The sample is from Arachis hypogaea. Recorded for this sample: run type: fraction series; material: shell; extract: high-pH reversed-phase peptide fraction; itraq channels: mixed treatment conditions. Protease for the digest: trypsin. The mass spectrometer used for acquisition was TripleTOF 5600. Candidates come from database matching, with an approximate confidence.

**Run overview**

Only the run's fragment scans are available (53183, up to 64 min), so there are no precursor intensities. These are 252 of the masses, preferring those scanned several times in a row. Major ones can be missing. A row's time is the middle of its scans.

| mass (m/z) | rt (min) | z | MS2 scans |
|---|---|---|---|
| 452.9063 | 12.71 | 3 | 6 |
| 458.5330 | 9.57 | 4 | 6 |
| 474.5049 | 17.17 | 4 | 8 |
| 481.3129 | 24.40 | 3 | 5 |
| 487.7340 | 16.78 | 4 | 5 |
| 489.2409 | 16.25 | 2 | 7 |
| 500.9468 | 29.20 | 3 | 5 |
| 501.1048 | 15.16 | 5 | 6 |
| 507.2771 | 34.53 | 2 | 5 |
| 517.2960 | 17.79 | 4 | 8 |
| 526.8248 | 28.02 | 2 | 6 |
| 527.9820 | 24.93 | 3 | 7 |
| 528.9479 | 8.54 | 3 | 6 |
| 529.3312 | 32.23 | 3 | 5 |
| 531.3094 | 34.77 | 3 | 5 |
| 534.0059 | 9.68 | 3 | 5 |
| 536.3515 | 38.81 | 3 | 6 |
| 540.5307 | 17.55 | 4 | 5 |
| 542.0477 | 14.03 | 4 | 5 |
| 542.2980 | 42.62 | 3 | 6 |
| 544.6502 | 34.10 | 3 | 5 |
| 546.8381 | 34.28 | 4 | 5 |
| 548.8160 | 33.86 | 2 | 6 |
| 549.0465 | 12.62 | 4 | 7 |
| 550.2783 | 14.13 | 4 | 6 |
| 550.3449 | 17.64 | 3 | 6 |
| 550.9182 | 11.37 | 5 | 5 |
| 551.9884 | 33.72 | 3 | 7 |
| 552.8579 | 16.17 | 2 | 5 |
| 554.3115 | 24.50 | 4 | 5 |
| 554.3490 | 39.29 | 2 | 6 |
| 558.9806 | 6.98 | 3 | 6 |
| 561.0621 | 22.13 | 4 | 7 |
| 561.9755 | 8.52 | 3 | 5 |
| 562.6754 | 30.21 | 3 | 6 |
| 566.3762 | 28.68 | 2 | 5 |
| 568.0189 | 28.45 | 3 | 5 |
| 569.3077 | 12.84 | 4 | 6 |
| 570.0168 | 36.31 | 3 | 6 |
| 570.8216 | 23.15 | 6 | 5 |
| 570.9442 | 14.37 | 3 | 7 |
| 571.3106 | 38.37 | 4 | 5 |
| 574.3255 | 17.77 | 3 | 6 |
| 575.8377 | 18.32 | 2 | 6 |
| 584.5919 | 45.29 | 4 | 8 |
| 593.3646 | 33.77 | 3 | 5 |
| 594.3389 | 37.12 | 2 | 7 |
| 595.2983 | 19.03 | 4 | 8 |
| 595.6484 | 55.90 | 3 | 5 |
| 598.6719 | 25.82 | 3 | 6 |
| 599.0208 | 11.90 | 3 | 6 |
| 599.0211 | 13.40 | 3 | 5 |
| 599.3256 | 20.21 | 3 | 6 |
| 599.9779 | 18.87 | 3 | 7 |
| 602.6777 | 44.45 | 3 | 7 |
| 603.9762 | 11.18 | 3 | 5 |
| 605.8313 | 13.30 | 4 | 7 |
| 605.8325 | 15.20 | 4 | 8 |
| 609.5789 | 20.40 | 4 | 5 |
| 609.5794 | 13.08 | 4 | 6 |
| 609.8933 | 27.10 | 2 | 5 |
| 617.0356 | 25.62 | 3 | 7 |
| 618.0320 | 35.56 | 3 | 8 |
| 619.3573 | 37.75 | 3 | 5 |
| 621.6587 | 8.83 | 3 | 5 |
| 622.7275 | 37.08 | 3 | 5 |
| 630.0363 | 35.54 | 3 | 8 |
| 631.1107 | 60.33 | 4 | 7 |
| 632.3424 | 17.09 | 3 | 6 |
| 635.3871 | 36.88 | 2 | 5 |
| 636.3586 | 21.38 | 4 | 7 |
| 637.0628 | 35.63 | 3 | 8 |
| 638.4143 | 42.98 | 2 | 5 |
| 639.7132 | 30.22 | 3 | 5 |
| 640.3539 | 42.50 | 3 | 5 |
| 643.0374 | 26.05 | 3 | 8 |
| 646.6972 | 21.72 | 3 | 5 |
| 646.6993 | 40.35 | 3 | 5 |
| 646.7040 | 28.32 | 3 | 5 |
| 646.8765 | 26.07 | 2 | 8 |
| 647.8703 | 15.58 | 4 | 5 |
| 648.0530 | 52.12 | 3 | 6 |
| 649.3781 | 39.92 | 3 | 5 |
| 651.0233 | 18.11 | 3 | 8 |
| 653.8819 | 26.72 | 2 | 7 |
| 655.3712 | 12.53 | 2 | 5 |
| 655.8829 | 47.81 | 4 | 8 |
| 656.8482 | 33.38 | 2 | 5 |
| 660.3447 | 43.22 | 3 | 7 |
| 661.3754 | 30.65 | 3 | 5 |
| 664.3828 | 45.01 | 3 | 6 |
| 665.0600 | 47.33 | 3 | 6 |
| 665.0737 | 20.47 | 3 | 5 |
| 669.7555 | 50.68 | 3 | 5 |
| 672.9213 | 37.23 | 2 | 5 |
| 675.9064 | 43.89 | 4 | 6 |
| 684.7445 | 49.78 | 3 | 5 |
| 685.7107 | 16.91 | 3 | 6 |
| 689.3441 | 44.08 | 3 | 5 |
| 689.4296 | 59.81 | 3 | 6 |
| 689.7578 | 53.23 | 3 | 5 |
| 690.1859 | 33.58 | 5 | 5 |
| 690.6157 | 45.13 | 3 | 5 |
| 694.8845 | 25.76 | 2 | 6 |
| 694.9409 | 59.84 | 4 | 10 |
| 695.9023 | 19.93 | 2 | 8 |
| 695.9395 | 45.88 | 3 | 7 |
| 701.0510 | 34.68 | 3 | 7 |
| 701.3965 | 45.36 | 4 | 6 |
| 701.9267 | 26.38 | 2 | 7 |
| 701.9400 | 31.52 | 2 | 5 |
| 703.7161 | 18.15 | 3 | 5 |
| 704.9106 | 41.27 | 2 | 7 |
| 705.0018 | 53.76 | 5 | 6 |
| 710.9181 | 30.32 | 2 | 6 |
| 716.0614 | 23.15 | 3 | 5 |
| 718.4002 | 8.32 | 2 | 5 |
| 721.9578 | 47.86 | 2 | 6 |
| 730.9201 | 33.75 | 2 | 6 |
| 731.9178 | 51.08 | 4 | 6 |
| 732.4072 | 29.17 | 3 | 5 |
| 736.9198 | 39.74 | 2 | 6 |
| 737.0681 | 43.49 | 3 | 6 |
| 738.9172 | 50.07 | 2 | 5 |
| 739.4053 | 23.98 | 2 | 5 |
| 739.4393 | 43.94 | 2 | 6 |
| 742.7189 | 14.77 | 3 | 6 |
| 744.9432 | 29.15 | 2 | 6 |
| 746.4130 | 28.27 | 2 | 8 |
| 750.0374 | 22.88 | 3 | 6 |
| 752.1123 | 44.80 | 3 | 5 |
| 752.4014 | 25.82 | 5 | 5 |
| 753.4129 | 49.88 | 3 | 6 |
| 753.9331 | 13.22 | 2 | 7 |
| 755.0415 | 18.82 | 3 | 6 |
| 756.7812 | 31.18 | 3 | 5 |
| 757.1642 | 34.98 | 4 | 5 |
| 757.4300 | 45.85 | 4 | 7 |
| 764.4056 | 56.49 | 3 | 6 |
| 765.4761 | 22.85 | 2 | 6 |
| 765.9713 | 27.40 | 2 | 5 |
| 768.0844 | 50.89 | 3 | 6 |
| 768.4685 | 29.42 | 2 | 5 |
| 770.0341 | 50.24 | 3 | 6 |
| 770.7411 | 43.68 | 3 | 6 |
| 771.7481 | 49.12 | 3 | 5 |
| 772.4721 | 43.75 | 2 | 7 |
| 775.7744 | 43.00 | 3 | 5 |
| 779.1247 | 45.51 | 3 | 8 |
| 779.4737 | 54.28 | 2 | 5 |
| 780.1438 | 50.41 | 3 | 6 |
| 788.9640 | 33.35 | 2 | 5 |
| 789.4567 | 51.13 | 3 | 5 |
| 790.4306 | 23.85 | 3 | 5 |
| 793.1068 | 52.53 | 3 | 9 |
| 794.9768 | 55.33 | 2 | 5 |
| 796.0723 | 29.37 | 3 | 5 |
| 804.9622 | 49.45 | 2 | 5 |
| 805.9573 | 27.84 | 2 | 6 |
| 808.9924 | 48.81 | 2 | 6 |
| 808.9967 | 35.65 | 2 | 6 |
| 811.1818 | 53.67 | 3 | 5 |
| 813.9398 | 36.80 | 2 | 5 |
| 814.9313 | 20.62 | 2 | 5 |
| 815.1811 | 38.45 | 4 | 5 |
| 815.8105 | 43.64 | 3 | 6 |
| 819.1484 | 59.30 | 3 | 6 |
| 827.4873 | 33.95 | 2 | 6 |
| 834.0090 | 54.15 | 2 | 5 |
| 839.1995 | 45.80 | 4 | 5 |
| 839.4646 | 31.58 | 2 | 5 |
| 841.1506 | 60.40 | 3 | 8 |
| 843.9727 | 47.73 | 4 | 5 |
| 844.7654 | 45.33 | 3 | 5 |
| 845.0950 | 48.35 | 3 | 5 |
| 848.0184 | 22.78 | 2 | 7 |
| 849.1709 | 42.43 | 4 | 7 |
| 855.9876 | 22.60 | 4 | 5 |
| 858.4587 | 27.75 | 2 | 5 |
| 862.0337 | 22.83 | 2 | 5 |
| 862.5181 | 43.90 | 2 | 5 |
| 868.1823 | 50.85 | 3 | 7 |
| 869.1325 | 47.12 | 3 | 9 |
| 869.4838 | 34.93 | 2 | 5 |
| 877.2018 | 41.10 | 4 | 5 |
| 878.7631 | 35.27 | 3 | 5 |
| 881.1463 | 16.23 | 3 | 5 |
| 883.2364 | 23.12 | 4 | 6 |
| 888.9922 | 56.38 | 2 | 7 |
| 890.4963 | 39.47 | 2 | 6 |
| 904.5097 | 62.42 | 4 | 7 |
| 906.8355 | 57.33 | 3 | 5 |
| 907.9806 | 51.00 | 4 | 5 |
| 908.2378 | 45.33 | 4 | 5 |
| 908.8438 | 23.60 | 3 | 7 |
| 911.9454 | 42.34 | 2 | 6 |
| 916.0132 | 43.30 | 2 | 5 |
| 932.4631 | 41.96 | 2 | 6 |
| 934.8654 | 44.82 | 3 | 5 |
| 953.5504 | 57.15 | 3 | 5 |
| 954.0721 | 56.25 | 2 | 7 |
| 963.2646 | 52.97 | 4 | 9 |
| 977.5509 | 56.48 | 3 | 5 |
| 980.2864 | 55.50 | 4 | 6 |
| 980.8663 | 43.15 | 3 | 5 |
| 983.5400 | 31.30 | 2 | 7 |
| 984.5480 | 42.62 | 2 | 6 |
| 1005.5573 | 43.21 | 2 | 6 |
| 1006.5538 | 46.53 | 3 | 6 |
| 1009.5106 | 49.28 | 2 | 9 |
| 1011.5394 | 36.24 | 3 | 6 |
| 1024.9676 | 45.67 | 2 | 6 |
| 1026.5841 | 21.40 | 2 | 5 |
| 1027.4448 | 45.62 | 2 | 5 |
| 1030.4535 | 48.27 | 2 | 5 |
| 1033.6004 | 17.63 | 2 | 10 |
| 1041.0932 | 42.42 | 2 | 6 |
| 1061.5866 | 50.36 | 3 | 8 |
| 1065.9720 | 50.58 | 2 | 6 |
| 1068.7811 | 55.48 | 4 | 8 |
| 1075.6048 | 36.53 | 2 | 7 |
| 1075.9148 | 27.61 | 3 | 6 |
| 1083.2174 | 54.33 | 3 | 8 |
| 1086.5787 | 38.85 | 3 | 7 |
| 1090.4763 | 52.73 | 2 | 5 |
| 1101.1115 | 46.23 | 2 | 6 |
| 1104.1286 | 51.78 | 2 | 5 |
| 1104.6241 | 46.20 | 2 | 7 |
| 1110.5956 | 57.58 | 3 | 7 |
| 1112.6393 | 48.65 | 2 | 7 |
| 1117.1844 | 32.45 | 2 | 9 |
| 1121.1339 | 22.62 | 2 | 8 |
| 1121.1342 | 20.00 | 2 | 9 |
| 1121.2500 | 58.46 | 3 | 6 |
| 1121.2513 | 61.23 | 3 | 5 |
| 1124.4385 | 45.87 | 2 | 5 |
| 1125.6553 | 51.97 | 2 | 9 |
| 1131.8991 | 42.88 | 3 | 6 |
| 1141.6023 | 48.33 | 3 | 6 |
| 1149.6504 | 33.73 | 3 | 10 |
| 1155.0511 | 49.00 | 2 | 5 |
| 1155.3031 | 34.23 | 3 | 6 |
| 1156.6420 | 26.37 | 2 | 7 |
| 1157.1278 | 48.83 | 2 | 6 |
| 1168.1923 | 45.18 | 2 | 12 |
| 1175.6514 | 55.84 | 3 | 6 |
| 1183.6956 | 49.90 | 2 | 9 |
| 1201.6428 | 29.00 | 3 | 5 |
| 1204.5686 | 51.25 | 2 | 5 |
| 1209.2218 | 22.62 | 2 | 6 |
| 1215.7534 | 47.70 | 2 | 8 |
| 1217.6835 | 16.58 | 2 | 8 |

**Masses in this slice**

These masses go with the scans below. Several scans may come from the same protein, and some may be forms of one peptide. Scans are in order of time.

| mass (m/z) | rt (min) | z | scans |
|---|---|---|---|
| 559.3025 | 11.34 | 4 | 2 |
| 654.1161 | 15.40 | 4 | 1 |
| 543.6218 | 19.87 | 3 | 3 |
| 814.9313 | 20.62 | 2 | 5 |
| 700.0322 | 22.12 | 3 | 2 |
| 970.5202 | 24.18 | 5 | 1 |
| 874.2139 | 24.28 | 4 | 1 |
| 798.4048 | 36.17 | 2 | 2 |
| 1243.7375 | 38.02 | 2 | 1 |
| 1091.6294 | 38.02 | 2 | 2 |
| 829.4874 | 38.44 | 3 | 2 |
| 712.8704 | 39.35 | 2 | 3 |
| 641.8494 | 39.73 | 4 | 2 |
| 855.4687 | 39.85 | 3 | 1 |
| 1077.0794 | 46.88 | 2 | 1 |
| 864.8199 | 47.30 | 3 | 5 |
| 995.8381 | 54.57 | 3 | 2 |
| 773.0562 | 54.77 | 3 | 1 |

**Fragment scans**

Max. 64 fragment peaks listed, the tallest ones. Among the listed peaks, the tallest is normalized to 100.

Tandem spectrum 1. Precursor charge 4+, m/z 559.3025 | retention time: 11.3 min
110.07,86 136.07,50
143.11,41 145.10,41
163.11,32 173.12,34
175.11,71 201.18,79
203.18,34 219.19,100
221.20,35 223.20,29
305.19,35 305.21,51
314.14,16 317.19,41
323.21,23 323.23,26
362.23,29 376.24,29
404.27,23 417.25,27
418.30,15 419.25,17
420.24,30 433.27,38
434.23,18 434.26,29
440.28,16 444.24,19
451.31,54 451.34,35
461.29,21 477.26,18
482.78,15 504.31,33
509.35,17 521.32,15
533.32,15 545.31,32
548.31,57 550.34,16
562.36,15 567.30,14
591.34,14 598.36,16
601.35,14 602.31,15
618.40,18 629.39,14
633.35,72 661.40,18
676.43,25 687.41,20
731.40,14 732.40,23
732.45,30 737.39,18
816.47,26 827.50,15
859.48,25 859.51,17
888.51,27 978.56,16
Ion assignments:
y1 +K[iTRAQ8plex]: 451.31
y5: 859.51
b1 +[iTRAQ8plex]-A: 376.24
b2 +G: 433.27
b3 +A: 504.31
b4 +E: 633.35
b7 +VVG: 888.51
Sequences that fit:
- [iTRAQ8plex]-AGAEVVGISGDDPSSHK[iTRAQ8plex] (strong)
Protein: Peroxiredoxin Q, chloroplastic (Ahy_B04g068891, A0A444ZAX2)

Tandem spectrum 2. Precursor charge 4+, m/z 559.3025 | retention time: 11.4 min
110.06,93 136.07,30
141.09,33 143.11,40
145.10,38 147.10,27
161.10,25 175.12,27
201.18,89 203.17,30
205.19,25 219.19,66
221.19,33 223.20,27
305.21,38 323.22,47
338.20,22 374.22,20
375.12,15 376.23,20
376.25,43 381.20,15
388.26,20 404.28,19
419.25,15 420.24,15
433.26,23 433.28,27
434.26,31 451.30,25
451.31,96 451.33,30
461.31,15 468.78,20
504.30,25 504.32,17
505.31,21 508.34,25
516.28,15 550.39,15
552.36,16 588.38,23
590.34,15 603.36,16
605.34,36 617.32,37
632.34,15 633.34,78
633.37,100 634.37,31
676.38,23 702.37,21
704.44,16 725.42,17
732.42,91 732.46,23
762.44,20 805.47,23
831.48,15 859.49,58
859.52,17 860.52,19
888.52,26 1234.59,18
The same precursor as scan 1 and at about the same time. Shared peaks include that scan's b1, b3, b4, b7 and y1.
Ion assignments:
y1 +K[iTRAQ8plex]: 451.31
y2 +H: 588.38
y4 +SS: 762.44
y5 +P: 859.49
y9++: 617.32
y11++ +GI: 702.37
b1 +[iTRAQ8plex]-A: 376.25
b3 +GA: 504.32
b4 +E: 633.34
b5 +V: 732.42
b6 +V: 831.48
b7 +G: 888.52
a7: 860.52
int(SGDD): 375.12
Sequences that fit:
- [iTRAQ8plex]-AGAEVVGISGDDPSSHK[iTRAQ8plex] (very strong)
Protein: Peroxiredoxin Q, chloroplastic (Ahy_B04g068891, A0A444ZAX2)

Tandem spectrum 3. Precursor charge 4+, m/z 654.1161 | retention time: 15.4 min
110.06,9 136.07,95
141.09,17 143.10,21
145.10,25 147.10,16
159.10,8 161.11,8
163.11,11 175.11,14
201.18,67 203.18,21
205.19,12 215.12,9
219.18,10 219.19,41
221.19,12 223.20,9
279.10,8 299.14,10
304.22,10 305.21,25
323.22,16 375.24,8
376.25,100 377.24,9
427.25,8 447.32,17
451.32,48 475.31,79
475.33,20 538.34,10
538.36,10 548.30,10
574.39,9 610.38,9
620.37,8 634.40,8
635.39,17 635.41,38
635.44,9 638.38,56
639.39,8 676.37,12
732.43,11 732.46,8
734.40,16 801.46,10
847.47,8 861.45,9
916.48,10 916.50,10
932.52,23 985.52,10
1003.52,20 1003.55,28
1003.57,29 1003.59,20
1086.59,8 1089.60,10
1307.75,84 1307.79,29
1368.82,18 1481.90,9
Ion assignments:
y1 +K[iTRAQ8plex]: 451.32
y2 +S: 538.34
y3 +P: 635.41
y7: 1368.82
y8 +I: 1481.90
b1 +[iTRAQ8plex]-A: 376.25
b2 +V: 475.31
b3 +Y: 638.38
b4 +Y: 801.46
b5 +D: 916.48
b6 +S: 1003.52
b11++: 932.52
y4-H2O: 732.43
y5-H2O: 861.45
b3-H2O: 620.37
a2: 447.32
a3: 610.38
int(EIGK[iTRAQ8plex]): 732.46
int(GK[iTRAQ8plex]ED): 734.40
Sequences that fit:
- [iTRAQ8plex]-AVYYDSEIGK[iTRAQ8plex]EDPSK[iTRAQ8plex] (very strong)
Protein: Ferredoxin--NADP reductase, chloroplastic (Ahy_A06g029056, A0A445CSB5)

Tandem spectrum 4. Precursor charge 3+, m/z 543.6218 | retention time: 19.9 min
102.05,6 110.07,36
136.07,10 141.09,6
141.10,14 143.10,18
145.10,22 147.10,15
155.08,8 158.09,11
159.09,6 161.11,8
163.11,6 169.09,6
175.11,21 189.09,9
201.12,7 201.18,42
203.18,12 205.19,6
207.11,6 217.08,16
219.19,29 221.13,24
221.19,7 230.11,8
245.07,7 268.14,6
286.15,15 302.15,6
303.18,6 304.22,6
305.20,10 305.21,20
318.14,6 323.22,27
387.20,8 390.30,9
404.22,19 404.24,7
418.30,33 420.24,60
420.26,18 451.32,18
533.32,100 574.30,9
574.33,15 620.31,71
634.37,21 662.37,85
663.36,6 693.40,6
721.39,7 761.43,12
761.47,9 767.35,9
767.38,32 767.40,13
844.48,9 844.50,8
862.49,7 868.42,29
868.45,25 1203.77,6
Ion assignments:
y2 +QR: 303.18
y3 +T: 404.22
y5 +SE: 620.31
y6 +F: 767.38
y7 +T: 868.42
b1 +[iTRAQ8plex]-I: 418.30
b2 +D: 533.32
b3 +E: 662.37
b4 +V: 761.43
b5 +T: 862.49
y2-NH3: 286.15
y3-NH3: 387.20
b5-H2O: 844.48
a1: 390.30
a3: 634.37
Sequences that fit:
- [iTRAQ8plex]-IDEVTFSETQR (very strong)
Protein: a variant or close relative of BED-type domain-containing protein (Ahy_B01g055345, A0A445AVZ8)

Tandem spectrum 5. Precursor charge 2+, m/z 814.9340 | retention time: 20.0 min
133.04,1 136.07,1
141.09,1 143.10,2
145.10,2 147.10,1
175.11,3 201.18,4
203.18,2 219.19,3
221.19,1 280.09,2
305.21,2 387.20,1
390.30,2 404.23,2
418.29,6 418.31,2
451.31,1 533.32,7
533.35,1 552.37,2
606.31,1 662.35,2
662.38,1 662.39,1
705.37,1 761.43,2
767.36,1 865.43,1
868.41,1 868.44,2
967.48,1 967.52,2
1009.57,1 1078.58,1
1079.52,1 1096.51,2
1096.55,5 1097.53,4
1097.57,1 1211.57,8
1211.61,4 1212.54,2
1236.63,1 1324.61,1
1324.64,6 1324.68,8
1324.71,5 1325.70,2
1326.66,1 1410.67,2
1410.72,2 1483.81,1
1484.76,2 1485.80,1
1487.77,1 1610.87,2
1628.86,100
The same neutral mass as scan 4, at another charge and at about the same time. Recurring here: that scan's b1, b2, b3, b4, y3, y6 and y7.
Ion assignments:
y3 +TQR: 404.23
y6 +FSE: 767.36
y7 +T: 868.41
y8 +V: 967.48
y9 +E: 1096.51
y10 +D: 1211.57
b1 +[iTRAQ8plex]-I: 418.29
b2 +D: 533.32
b3 +E: 662.38
b4 +V: 761.43
b6 +TF: 1009.57
b9 +SET: 1326.66
y3-NH3: 387.20
b7-H2O: 1078.58
a1: 390.30
Sequences that fit:
- [iTRAQ8plex]-IDEVTFSETQR (very strong)
Protein: a variant or close relative of BED-type domain-containing protein (Ahy_B01g055345, A0A445AVZ8)

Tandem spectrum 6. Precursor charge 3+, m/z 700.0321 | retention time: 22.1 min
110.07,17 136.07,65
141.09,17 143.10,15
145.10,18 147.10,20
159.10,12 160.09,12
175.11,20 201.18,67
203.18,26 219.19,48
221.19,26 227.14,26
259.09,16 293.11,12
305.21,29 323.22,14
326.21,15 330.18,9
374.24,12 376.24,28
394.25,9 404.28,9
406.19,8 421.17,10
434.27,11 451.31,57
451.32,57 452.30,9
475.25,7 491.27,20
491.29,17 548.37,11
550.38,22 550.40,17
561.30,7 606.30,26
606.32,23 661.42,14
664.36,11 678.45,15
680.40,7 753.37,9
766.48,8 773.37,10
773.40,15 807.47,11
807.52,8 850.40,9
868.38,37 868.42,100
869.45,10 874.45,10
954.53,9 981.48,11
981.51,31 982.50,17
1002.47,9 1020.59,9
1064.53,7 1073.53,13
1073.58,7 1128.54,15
Ion assignments:
y1 +K[iTRAQ8plex]: 451.32
y2 +V: 550.38
y3 +Q: 678.45
y4 +E: 807.47
b1 +[iTRAQ8plex]-A: 376.24
b2 +N[Deamidated]: 491.27
b3 +D: 606.30
b4 +F: 753.37
b5 +D: 868.38
b6 +L: 981.48
b7 +M[Oxidation]: 1128.54
y3-NH3: 661.42
b5-H2O: 850.40
whole tag: 305.21
Sequences that fit:
- [iTRAQ8plex]-AN[Deamidated]DFDLM[Oxidation]YEQVK[iTRAQ8plex] (very strong)
Protein: Phosphoribulokinase (Ahy_Scaffold1g107368, A0A444WVJ5)

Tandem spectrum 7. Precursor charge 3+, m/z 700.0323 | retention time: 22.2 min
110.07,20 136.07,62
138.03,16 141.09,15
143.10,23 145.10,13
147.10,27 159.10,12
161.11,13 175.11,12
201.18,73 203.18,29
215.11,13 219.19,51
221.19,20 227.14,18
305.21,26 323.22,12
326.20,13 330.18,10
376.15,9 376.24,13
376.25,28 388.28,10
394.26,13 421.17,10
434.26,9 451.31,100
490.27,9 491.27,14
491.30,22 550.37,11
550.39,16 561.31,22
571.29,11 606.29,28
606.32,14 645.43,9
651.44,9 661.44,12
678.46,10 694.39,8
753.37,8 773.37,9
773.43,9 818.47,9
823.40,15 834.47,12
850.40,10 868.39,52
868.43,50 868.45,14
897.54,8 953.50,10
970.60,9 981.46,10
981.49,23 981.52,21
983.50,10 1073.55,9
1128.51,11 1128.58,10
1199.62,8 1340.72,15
The same precursor as scan 6 and at about the same time. Recurring here: scan 6's b1, b2, b3, b4, b5, b6, y1 and y2.
Ion assignments:
y1 +K[iTRAQ8plex]: 451.31
y2 +V: 550.39
b1 +[iTRAQ8plex]-A: 376.25
b2 +N[Deamidated]: 491.27
b3 +D: 606.29
b4 +F: 753.37
b5 +D: 868.39
b6 +L: 981.49
b7 +M[Oxidation]: 1128.51
b5-H2O: 850.40
int(DLM[Oxidation]): 376.15
whole tag: 305.21
Sequences that fit:
- [iTRAQ8plex]-AN[Deamidated]DFDLM[Oxidation]YEQVK[iTRAQ8plex] (very strong)
Protein: Phosphoribulokinase (Ahy_Scaffold1g107368, A0A444WVJ5)

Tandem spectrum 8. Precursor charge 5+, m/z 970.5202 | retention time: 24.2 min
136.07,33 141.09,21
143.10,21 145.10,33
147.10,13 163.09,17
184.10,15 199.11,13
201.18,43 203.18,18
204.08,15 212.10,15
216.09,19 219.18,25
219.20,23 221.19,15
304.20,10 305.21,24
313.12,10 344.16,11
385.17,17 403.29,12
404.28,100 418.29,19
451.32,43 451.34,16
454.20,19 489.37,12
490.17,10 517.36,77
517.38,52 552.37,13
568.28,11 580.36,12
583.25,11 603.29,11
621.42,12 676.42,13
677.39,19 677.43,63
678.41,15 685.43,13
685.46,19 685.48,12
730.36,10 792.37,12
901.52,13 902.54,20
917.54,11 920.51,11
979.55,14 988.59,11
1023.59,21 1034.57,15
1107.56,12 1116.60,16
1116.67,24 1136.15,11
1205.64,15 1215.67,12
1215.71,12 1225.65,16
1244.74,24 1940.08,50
Ion assignments:
y1 +K[iTRAQ8plex]: 451.32
y2 +E: 580.36
y5 +NEP: 920.51
b1 +[iTRAQ8plex]-V: 404.28
b2 +L: 517.36
b4 +PA: 685.46
b6 +SE: 901.52
b9 +SQV: 1215.67
a2: 489.37
int(ANTG): 344.16
int(PASE): 385.17
Sequences that fit:
- [iTRAQ8plex]-VLPASESQVTSDDANTGVLPNPESDNTK[iTRAQ8plex]EPLNNEPEK[iTRAQ8plex] (weak)
Protein: BED-type domain-containing protein (Ahy_B01g055345, A0A445AVZ8), if the peptide is right

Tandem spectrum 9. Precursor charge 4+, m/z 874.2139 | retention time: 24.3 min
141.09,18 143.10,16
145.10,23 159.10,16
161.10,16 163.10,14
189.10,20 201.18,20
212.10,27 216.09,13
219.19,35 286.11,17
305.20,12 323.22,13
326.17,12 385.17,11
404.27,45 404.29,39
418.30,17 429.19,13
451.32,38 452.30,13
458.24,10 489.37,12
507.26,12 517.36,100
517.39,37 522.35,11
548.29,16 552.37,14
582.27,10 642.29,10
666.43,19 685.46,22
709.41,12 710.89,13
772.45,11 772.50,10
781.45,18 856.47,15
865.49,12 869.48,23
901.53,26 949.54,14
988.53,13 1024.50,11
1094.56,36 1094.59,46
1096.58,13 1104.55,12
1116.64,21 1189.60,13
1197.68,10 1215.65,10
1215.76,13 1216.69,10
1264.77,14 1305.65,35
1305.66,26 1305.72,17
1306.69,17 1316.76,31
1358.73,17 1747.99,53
Ion assignments:
y1 +K[iTRAQ8plex]: 451.32
y2 +T: 552.37
y4 +DN: 781.45
y7 +PES: 1094.56
y9 +PN: 1305.66
y20++: 1189.60
b1 +[iTRAQ8plex]-V: 404.29
b2 +L: 517.36
b4 +PA: 685.46
b5 +S: 772.50
b6 +E: 901.53
b8 +SQ: 1116.64
b10 +VT: 1316.76
b9-H2O: 1197.68
a2: 489.37
Sequences that fit:
- [iTRAQ8plex]-VLPASESQVTSDDANTGVLPNPESDNTK[iTRAQ8plex] (strong)
Protein: BED-type domain-containing protein (Ahy_B01g055345, A0A445AVZ8)

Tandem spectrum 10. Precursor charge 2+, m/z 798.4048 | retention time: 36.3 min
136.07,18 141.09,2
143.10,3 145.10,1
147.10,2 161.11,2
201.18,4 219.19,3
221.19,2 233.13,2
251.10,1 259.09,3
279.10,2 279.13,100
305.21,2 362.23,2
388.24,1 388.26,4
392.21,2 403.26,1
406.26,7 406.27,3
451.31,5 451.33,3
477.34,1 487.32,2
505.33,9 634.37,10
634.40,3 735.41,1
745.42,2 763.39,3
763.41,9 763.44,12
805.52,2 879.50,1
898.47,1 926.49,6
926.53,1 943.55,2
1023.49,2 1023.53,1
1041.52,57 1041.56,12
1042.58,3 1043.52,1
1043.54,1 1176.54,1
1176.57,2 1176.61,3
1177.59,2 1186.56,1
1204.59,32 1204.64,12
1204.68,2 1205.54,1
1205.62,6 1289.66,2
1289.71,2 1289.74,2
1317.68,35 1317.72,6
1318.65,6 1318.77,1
Ion assignments:
y2 +PY: 279.13
y3 +L: 392.21
b1 +[iTRAQ8plex]-T: 406.26
b2 +V: 505.33
b3 +E: 634.37
b4 +E: 763.41
b5 +Y: 926.49
b6 +D: 1041.52
b7 +Y: 1204.59
b8 +L: 1317.68
b2-H2O: 487.32
b4-H2O: 745.42
b6-H2O: 1023.49
b7-H2O: 1186.56
a2: 477.34
a7: 1176.57
a8: 1289.66
Sequences that fit:
- [iTRAQ8plex]-TVEEYDYLPY (very strong)
Protein: monodehydroascorbate reductase (NADH) (Ahy_A02g005596, A0A445E7N6)

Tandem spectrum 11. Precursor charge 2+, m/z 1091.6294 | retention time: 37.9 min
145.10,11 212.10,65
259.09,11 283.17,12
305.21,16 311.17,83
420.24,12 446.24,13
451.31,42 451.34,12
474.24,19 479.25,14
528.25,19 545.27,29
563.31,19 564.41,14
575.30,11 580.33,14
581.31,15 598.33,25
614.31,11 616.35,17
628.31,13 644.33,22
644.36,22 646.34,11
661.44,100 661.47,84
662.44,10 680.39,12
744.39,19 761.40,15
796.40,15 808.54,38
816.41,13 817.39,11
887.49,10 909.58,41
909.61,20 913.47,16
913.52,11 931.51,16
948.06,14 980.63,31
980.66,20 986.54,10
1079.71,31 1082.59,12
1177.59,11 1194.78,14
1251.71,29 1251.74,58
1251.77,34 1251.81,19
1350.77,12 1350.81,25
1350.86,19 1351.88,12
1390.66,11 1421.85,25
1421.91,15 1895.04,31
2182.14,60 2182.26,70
Ion assignments:
y1 +K[iTRAQ8plex]: 451.31
y2 +L: 564.41
y3 +P: 661.44
y4 +F: 808.54
y5 +T: 909.58
y6 +A: 980.63
y9 +GDV: 1251.71
y10 +V: 1350.81
y11 +A: 1421.85
y15: 1895.04
y15++: 948.06
b6: 598.33
b7 +Y: 761.40
b9 +AV: 931.51
b6-NH3: 581.31
b9-H2O: 913.47
precursor-H2O++: 1082.59
int(PNVY): 474.24
Sequences that fit:
- TSVPNVYAVGDVATFPLK[iTRAQ8plex] (very strong)
Protein: monodehydroascorbate reductase (NADH) (Ahy_A02g005596, A0A445E7N6)

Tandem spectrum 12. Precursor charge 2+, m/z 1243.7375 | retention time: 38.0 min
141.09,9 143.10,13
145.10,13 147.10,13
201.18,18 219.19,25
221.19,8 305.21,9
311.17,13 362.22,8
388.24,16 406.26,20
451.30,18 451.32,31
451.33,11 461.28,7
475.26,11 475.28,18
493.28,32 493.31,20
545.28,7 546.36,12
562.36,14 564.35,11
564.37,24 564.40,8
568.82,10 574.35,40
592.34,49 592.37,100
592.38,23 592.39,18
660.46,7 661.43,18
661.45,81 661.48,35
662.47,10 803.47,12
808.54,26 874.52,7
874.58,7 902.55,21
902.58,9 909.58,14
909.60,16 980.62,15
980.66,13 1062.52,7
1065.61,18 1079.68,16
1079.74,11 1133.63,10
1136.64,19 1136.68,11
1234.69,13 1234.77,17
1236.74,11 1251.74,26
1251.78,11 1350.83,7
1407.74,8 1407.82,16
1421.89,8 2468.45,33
Compared with scan 11, the neutral mass is about 304.22 Da heavier. Recurring here: that scan's y1, y2, y3, y4, y5, y6 and y9. Shifted by that mass: that scan's b6 to 902.55, b7 to 1065.61.
Ion assignments:
y1 +K[iTRAQ8plex]: 451.32
y2 +L: 564.40
y3 +P: 661.45
y4 +F: 808.54
y5 +T: 909.58
y6 +A: 980.62
y7 +V: 1079.68
y9 +GD: 1251.74
b1 +[iTRAQ8plex]-T: 406.26
b2 +S: 493.28
b3 +V: 592.37
b5 +PN: 803.47
b6 +V: 902.55
b7 +Y: 1065.61
b8 +A: 1136.64
b11 +VGD: 1407.74
b2-H2O: 475.28
b3-H2O: 574.35
a3: 564.37
precursor-H2O++: 1234.69
int(VPN): 311.17
whole tag: 305.21
Sequences that fit:
- [iTRAQ8plex]-TSVPNVYAVGDVATFPLK[iTRAQ8plex] (very strong)
Protein: monodehydroascorbate reductase (NADH) (Ahy_A02g005596, A0A445E7N6)

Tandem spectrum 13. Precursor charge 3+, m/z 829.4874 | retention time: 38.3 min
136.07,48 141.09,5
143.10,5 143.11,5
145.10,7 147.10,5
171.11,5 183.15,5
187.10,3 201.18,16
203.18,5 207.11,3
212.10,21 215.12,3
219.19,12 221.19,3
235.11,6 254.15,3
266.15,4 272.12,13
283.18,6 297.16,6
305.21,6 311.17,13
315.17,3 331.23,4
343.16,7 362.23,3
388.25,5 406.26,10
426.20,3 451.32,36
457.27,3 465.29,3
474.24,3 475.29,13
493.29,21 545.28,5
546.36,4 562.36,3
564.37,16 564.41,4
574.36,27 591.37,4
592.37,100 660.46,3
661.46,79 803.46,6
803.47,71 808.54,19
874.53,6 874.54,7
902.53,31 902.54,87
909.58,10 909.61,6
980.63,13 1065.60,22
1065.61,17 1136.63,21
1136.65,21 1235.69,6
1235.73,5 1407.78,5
The same neutral mass as scan 12, in a different charge state and at about the same time. Recurring here: scan 12's b5, b6, b7, b8, y1, y3, y4 and y5.
Ion assignments:
y1 +K[iTRAQ8plex]: 451.32
y3 +PL: 661.46
y3++: 331.23
y4 +F: 808.54
y5 +T: 909.58
b1 +[iTRAQ8plex]-T: 406.26
b2 +S: 493.29
b3 +V: 592.37
b5 +PN: 803.46
b6 +V: 902.53
b7 +Y: 1065.60
b8 +A: 1136.63
b9 +V: 1235.69
b2-H2O: 475.29
b3-H2O: 574.36
a2: 465.29
a3: 564.37
a6: 874.53
int(YA): 235.11
int(VGD): 272.12
int(VPN): 311.17
int(AVGD): 343.16
int(PNVY): 474.24
Sequences that fit:
- [iTRAQ8plex]-TSVPNVYAVGDVATFPLK[iTRAQ8plex] (very strong)
Protein: monodehydroascorbate reductase (NADH) (Ahy_A02g005596, A0A445E7N6)

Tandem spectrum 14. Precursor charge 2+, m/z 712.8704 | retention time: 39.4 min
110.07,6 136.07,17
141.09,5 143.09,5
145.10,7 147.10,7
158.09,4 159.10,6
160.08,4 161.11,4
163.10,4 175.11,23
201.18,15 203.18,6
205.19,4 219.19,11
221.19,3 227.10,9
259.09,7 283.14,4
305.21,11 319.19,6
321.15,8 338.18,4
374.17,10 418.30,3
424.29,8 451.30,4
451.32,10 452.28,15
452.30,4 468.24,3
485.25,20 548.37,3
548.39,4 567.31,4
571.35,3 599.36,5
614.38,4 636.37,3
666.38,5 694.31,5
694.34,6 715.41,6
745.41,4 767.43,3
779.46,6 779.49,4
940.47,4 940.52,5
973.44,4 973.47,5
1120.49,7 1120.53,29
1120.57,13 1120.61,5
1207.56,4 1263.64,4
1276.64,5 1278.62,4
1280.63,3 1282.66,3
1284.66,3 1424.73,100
Ion assignments:
y2 +YR: 338.18
y3 +F: 485.25
y7: 973.44
b1 +[iTRAQ8plex]-F: 452.28
b2 +F: 599.36
b5 +DPE: 940.47
y2-NH3: 321.15
y5-NH3: 694.31
a1: 424.29
a2: 571.35
precursor: 1424.73
Sequences that fit:
- [iTRAQ8plex]-FFDPEFYR (strong)
Protein: Proline iminopeptidase (Ahy_B10g100816, A0A444WXU4)

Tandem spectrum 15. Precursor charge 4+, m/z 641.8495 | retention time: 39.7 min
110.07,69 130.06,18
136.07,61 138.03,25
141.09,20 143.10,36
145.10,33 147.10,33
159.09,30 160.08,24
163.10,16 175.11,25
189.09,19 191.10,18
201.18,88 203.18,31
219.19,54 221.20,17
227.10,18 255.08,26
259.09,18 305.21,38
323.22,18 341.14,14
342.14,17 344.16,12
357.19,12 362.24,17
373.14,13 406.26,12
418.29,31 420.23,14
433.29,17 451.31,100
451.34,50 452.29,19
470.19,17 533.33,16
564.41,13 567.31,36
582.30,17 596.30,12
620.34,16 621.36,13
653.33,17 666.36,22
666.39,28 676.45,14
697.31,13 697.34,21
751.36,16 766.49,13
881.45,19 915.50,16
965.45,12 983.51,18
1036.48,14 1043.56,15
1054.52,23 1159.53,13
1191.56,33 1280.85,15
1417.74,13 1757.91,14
Ion assignments:
y1 +K[iTRAQ8plex]: 451.31
y2 +I: 564.41
b2 +[iTRAQ8plex]-WE: 620.34
b3 +M: 751.36
b7: 1191.56
b9 +LL: 1417.74
b5-H2O: 965.45
b6-H2O: 1036.48
whole tag: 305.21
Sequences that fit:
- [iTRAQ8plex]-WEMMTAHLLPNEENIK[iTRAQ8plex] (strong)
Protein: Proline iminopeptidase (Ahy_B10g100816, A0A444WXU4)

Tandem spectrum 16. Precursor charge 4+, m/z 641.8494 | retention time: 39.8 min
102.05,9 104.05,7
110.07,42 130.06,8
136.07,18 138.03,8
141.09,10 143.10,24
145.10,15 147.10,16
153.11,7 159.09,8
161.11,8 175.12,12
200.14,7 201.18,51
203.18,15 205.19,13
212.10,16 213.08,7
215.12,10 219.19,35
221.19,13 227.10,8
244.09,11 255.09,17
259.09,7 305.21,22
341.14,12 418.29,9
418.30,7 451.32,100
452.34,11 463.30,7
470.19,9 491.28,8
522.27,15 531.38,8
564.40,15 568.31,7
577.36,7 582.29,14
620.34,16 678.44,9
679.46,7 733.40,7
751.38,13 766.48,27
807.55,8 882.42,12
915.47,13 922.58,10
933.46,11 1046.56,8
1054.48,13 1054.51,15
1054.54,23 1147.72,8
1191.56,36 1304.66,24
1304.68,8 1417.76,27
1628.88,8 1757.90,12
Same precursor as scan 15 and at about the same time. Recurring here: scan 15's b2, b3, b7, y1 and y2.
Ion assignments:
y1 +K[iTRAQ8plex]: 451.32
y2 +I: 564.40
y3 +N: 678.44
b2 +[iTRAQ8plex]-WE: 620.34
b3 +M: 751.38
b4 +M: 882.42
b6 +TA: 1054.51
b7 +H: 1191.56
b8 +L: 1304.66
b12: 1757.90
a1: 463.30
int(PNEE): 470.19
Sequences that fit:
- [iTRAQ8plex]-WEMMTAHLLPNEENIK[iTRAQ8plex] (very strong)
Protein: Proline iminopeptidase (Ahy_B10g100816, A0A444WXU4)

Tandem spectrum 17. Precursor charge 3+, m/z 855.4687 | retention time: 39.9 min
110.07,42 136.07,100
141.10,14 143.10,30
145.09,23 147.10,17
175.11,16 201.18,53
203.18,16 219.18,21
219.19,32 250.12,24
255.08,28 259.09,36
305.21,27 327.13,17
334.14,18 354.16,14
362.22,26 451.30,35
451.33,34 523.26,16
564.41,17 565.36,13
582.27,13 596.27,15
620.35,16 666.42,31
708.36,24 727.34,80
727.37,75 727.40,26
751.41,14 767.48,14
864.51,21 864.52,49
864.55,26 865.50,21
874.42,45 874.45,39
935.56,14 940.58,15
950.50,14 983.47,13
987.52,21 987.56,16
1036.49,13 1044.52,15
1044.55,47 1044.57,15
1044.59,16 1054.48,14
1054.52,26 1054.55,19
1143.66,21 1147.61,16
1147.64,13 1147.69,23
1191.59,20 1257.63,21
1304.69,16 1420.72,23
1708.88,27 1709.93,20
The same neutral mass as scan 16, in a different charge state and at about the same time. The peaks in common include that scan's b2, b6, b7, y1 and y2.
Ion assignments:
y1 +K[iTRAQ8plex]: 451.33
y2 +I: 564.41
y7: 1147.61
b2 +[iTRAQ8plex]-WE: 620.35
b5 +MMT: 983.47
b6 +A: 1054.52
b7 +H: 1191.59
b6-H2O: 1036.49
Sequences that fit:
- [iTRAQ8plex]-WEMMTAHLLPNEENIK[iTRAQ8plex] (strong)
Protein: Proline iminopeptidase (Ahy_B10g100816, A0A444WXU4)

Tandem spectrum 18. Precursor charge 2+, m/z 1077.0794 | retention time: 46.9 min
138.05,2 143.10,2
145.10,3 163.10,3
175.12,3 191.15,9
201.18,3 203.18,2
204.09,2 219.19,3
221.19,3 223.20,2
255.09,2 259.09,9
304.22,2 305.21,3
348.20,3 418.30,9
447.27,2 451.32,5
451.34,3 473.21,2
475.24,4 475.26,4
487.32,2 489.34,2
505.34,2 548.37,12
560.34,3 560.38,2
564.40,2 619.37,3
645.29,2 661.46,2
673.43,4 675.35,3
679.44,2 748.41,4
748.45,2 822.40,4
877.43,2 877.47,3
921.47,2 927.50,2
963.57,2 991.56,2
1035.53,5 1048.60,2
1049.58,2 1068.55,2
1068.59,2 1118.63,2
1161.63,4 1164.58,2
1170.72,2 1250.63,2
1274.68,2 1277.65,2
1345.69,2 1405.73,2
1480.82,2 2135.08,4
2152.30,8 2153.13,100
Ion assignments:
y1 +R: 175.12
y3 +WN: 475.24
y6 +FAE: 822.40
y7 +V: 921.47
b1 +[iTRAQ8plex]-L: 418.30
b2 +S: 505.34
b3 +N: 619.37
b4 +E: 748.41
b5 +E: 877.47
b2-H2O: 487.32
precursor-NH3++: 1068.55
Sequences that fit:
- [iTRAQ8plex]-LSNEELQNVFAEWNR (strong)
Protein: 6-phosphogluconate dehydrogenase, decarboxylating (Ahy_A10g047332, A0A445B2A8)

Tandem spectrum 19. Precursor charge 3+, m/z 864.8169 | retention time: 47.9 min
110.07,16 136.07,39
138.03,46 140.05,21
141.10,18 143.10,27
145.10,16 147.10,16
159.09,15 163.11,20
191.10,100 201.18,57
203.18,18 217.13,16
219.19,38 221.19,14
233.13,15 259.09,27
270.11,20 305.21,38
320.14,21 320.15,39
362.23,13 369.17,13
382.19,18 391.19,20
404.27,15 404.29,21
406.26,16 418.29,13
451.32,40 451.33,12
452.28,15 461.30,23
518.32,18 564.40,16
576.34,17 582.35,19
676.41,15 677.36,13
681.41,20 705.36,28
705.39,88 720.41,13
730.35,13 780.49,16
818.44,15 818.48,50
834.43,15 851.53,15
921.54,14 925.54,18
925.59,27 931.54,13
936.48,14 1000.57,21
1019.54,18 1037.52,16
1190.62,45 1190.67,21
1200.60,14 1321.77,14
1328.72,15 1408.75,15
Ion assignments:
y1 +K[iTRAQ8plex]: 451.32
y2 +L: 564.40
y4 +SE: 780.49
y5 +A: 851.53
b1 +[iTRAQ8plex]-T: 406.26
b3 +QW: 720.41
b4 +N: 834.43
y3-NH3: 676.41
W immonium: 159.09
Sequences that fit:
- [iTRAQ8plex]-TQWNTTYQMLVAASELK[iTRAQ8plex] (strong)
Protein: BED-type domain-containing protein (Ahy_B01g055345, A0A445AVZ8)

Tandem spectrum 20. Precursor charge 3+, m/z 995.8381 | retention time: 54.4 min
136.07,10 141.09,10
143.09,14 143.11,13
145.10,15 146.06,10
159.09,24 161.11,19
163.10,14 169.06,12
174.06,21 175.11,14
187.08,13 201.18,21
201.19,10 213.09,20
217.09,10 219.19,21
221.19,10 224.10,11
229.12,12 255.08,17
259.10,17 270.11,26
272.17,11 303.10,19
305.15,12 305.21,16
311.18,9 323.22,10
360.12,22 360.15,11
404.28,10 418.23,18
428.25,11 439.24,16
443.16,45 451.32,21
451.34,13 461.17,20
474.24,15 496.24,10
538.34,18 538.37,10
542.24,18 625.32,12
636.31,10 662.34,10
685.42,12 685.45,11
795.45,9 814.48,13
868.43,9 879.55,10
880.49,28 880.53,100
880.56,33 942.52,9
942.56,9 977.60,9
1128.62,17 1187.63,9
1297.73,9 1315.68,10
Ion assignments:
y1 +K[iTRAQ8plex]: 451.32
y2 +S: 538.34
y3 +F: 685.42
y4 +E: 814.48
y5 +Q: 942.52
b1 +[Acetyl]-M: 174.06
b2 +E: 303.10
b3 +G: 360.12
b4 +T: 461.17
y11-NH3++: 868.43
b4-H2O: 443.16
W immonium: 159.09
whole tag: 305.21
Sequences that fit:
- [Acetyl]-MEGTVGSSASAAAAPVNQWWQEFSK[iTRAQ8plex] (strong)
Protein: Transposase MuDR plant domain-containing protein (Ahy_A03g016518, A0A445E3I9)

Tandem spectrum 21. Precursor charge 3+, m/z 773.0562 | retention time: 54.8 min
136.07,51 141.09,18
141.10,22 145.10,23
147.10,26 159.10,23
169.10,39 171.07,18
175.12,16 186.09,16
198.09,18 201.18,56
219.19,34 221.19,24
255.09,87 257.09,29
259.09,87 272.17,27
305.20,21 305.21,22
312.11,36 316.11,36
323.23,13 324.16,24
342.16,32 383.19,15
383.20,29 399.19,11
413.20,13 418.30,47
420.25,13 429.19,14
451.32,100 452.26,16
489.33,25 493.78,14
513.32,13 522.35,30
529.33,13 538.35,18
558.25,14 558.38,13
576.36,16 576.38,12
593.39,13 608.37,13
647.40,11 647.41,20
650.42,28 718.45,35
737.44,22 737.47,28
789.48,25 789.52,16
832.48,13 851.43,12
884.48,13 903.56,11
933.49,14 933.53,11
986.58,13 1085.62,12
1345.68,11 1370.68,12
Ion assignments: -
Sequences that fit: unassigned

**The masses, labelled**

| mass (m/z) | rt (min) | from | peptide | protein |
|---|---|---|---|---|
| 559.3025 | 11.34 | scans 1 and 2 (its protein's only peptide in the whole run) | [iTRAQ8plex]-AGAEVVGISGDDPSSHK[iTRAQ8plex] | Peroxiredoxin Q, chloroplastic (A0A444ZAX2) (rests on one peptide) |
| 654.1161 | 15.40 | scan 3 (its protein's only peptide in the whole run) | [iTRAQ8plex]-AVYYDSEIGK[iTRAQ8plex]EDPSK[iTRAQ8plex] | Ferredoxin--NADP reductase, chloroplastic (A0A445CSB5) (rests on one peptide) |
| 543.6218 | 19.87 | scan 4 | [iTRAQ8plex]-IDEVTFSETQR | a variant or close relative of BED-type domain-containing protein (A0A445AVZ8) |
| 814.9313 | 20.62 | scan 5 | [iTRAQ8plex]-IDEVTFSETQR | a variant or close relative of BED-type domain-containing protein (A0A445AVZ8) |
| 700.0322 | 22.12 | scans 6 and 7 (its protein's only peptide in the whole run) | [iTRAQ8plex]-AN[Deamidated]DFDLM[Oxidation]YEQVK[iTRAQ8plex] | Phosphoribulokinase (A0A444WVJ5) (rests on one peptide) |
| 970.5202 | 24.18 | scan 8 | [iTRAQ8plex]-VLPASESQVTSDDANTGVLPNPESDNTK[iTRAQ8plex]EPLNNEPEK[iTRAQ8plex] (uncertain) | BED-type domain-containing protein (A0A445AVZ8), if the peptide is right |
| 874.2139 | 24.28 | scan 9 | [iTRAQ8plex]-VLPASESQVTSDDANTGVLPNPESDNTK[iTRAQ8plex] | BED-type domain-containing protein (A0A445AVZ8) |
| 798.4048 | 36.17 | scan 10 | [iTRAQ8plex]-TVEEYDYLPY | monodehydroascorbate reductase (NADH) (A0A445E7N6) |
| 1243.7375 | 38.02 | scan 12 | [iTRAQ8plex]-TSVPNVYAVGDVATFPLK[iTRAQ8plex] | monodehydroascorbate reductase (NADH) (A0A445E7N6) |
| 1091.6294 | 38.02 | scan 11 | TSVPNVYAVGDVATFPLK[iTRAQ8plex] | monodehydroascorbate reductase (NADH) (A0A445E7N6) |
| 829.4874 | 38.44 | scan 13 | [iTRAQ8plex]-TSVPNVYAVGDVATFPLK[iTRAQ8plex] | monodehydroascorbate reductase (NADH) (A0A445E7N6) |
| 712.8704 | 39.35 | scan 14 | [iTRAQ8plex]-FFDPEFYR | Proline iminopeptidase (A0A444WXU4) |
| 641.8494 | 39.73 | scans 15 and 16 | [iTRAQ8plex]-WEMMTAHLLPNEENIK[iTRAQ8plex] | Proline iminopeptidase (A0A444WXU4) |
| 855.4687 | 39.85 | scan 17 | [iTRAQ8plex]-WEMMTAHLLPNEENIK[iTRAQ8plex] | Proline iminopeptidase (A0A444WXU4) |
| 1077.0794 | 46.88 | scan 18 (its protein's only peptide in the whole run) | [iTRAQ8plex]-LSNEELQNVFAEWNR | 6-phosphogluconate dehydrogenase, decarboxylating (A0A445B2A8) (rests on one peptide) |
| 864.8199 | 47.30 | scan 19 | [iTRAQ8plex]-TQWNTTYQMLVAASELK[iTRAQ8plex] | BED-type domain-containing protein (A0A445AVZ8) |
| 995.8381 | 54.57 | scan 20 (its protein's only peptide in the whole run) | [Acetyl]-MEGTVGSSASAAAAPVNQWWQEFSK[iTRAQ8plex] | Transposase MuDR plant domain-containing protein (A0A445E3I9) (rests on one peptide) |
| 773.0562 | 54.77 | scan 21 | unknown | - |

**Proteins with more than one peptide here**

- Scans 4, 5, 9 and 19: 3 peptides of BED-type domain-containing protein (Ahy_B01g055345, A0A445AVZ8) or of its close relatives. Scan 8 may belong here too.
- Scans 10, 11, 12 and 13: 2 peptides of monodehydroascorbate reductase (NADH) (Ahy_A02g005596, A0A445E7N6). These scans cover residues 286-303 and 336-345 of its 433 residues.
- Scans 14, 15, 16 and 17: 2 peptides of Proline iminopeptidase (Ahy_B10g100816, A0A444WXU4). These scans cover residues 140-147 and 285-300 of its 406 residues.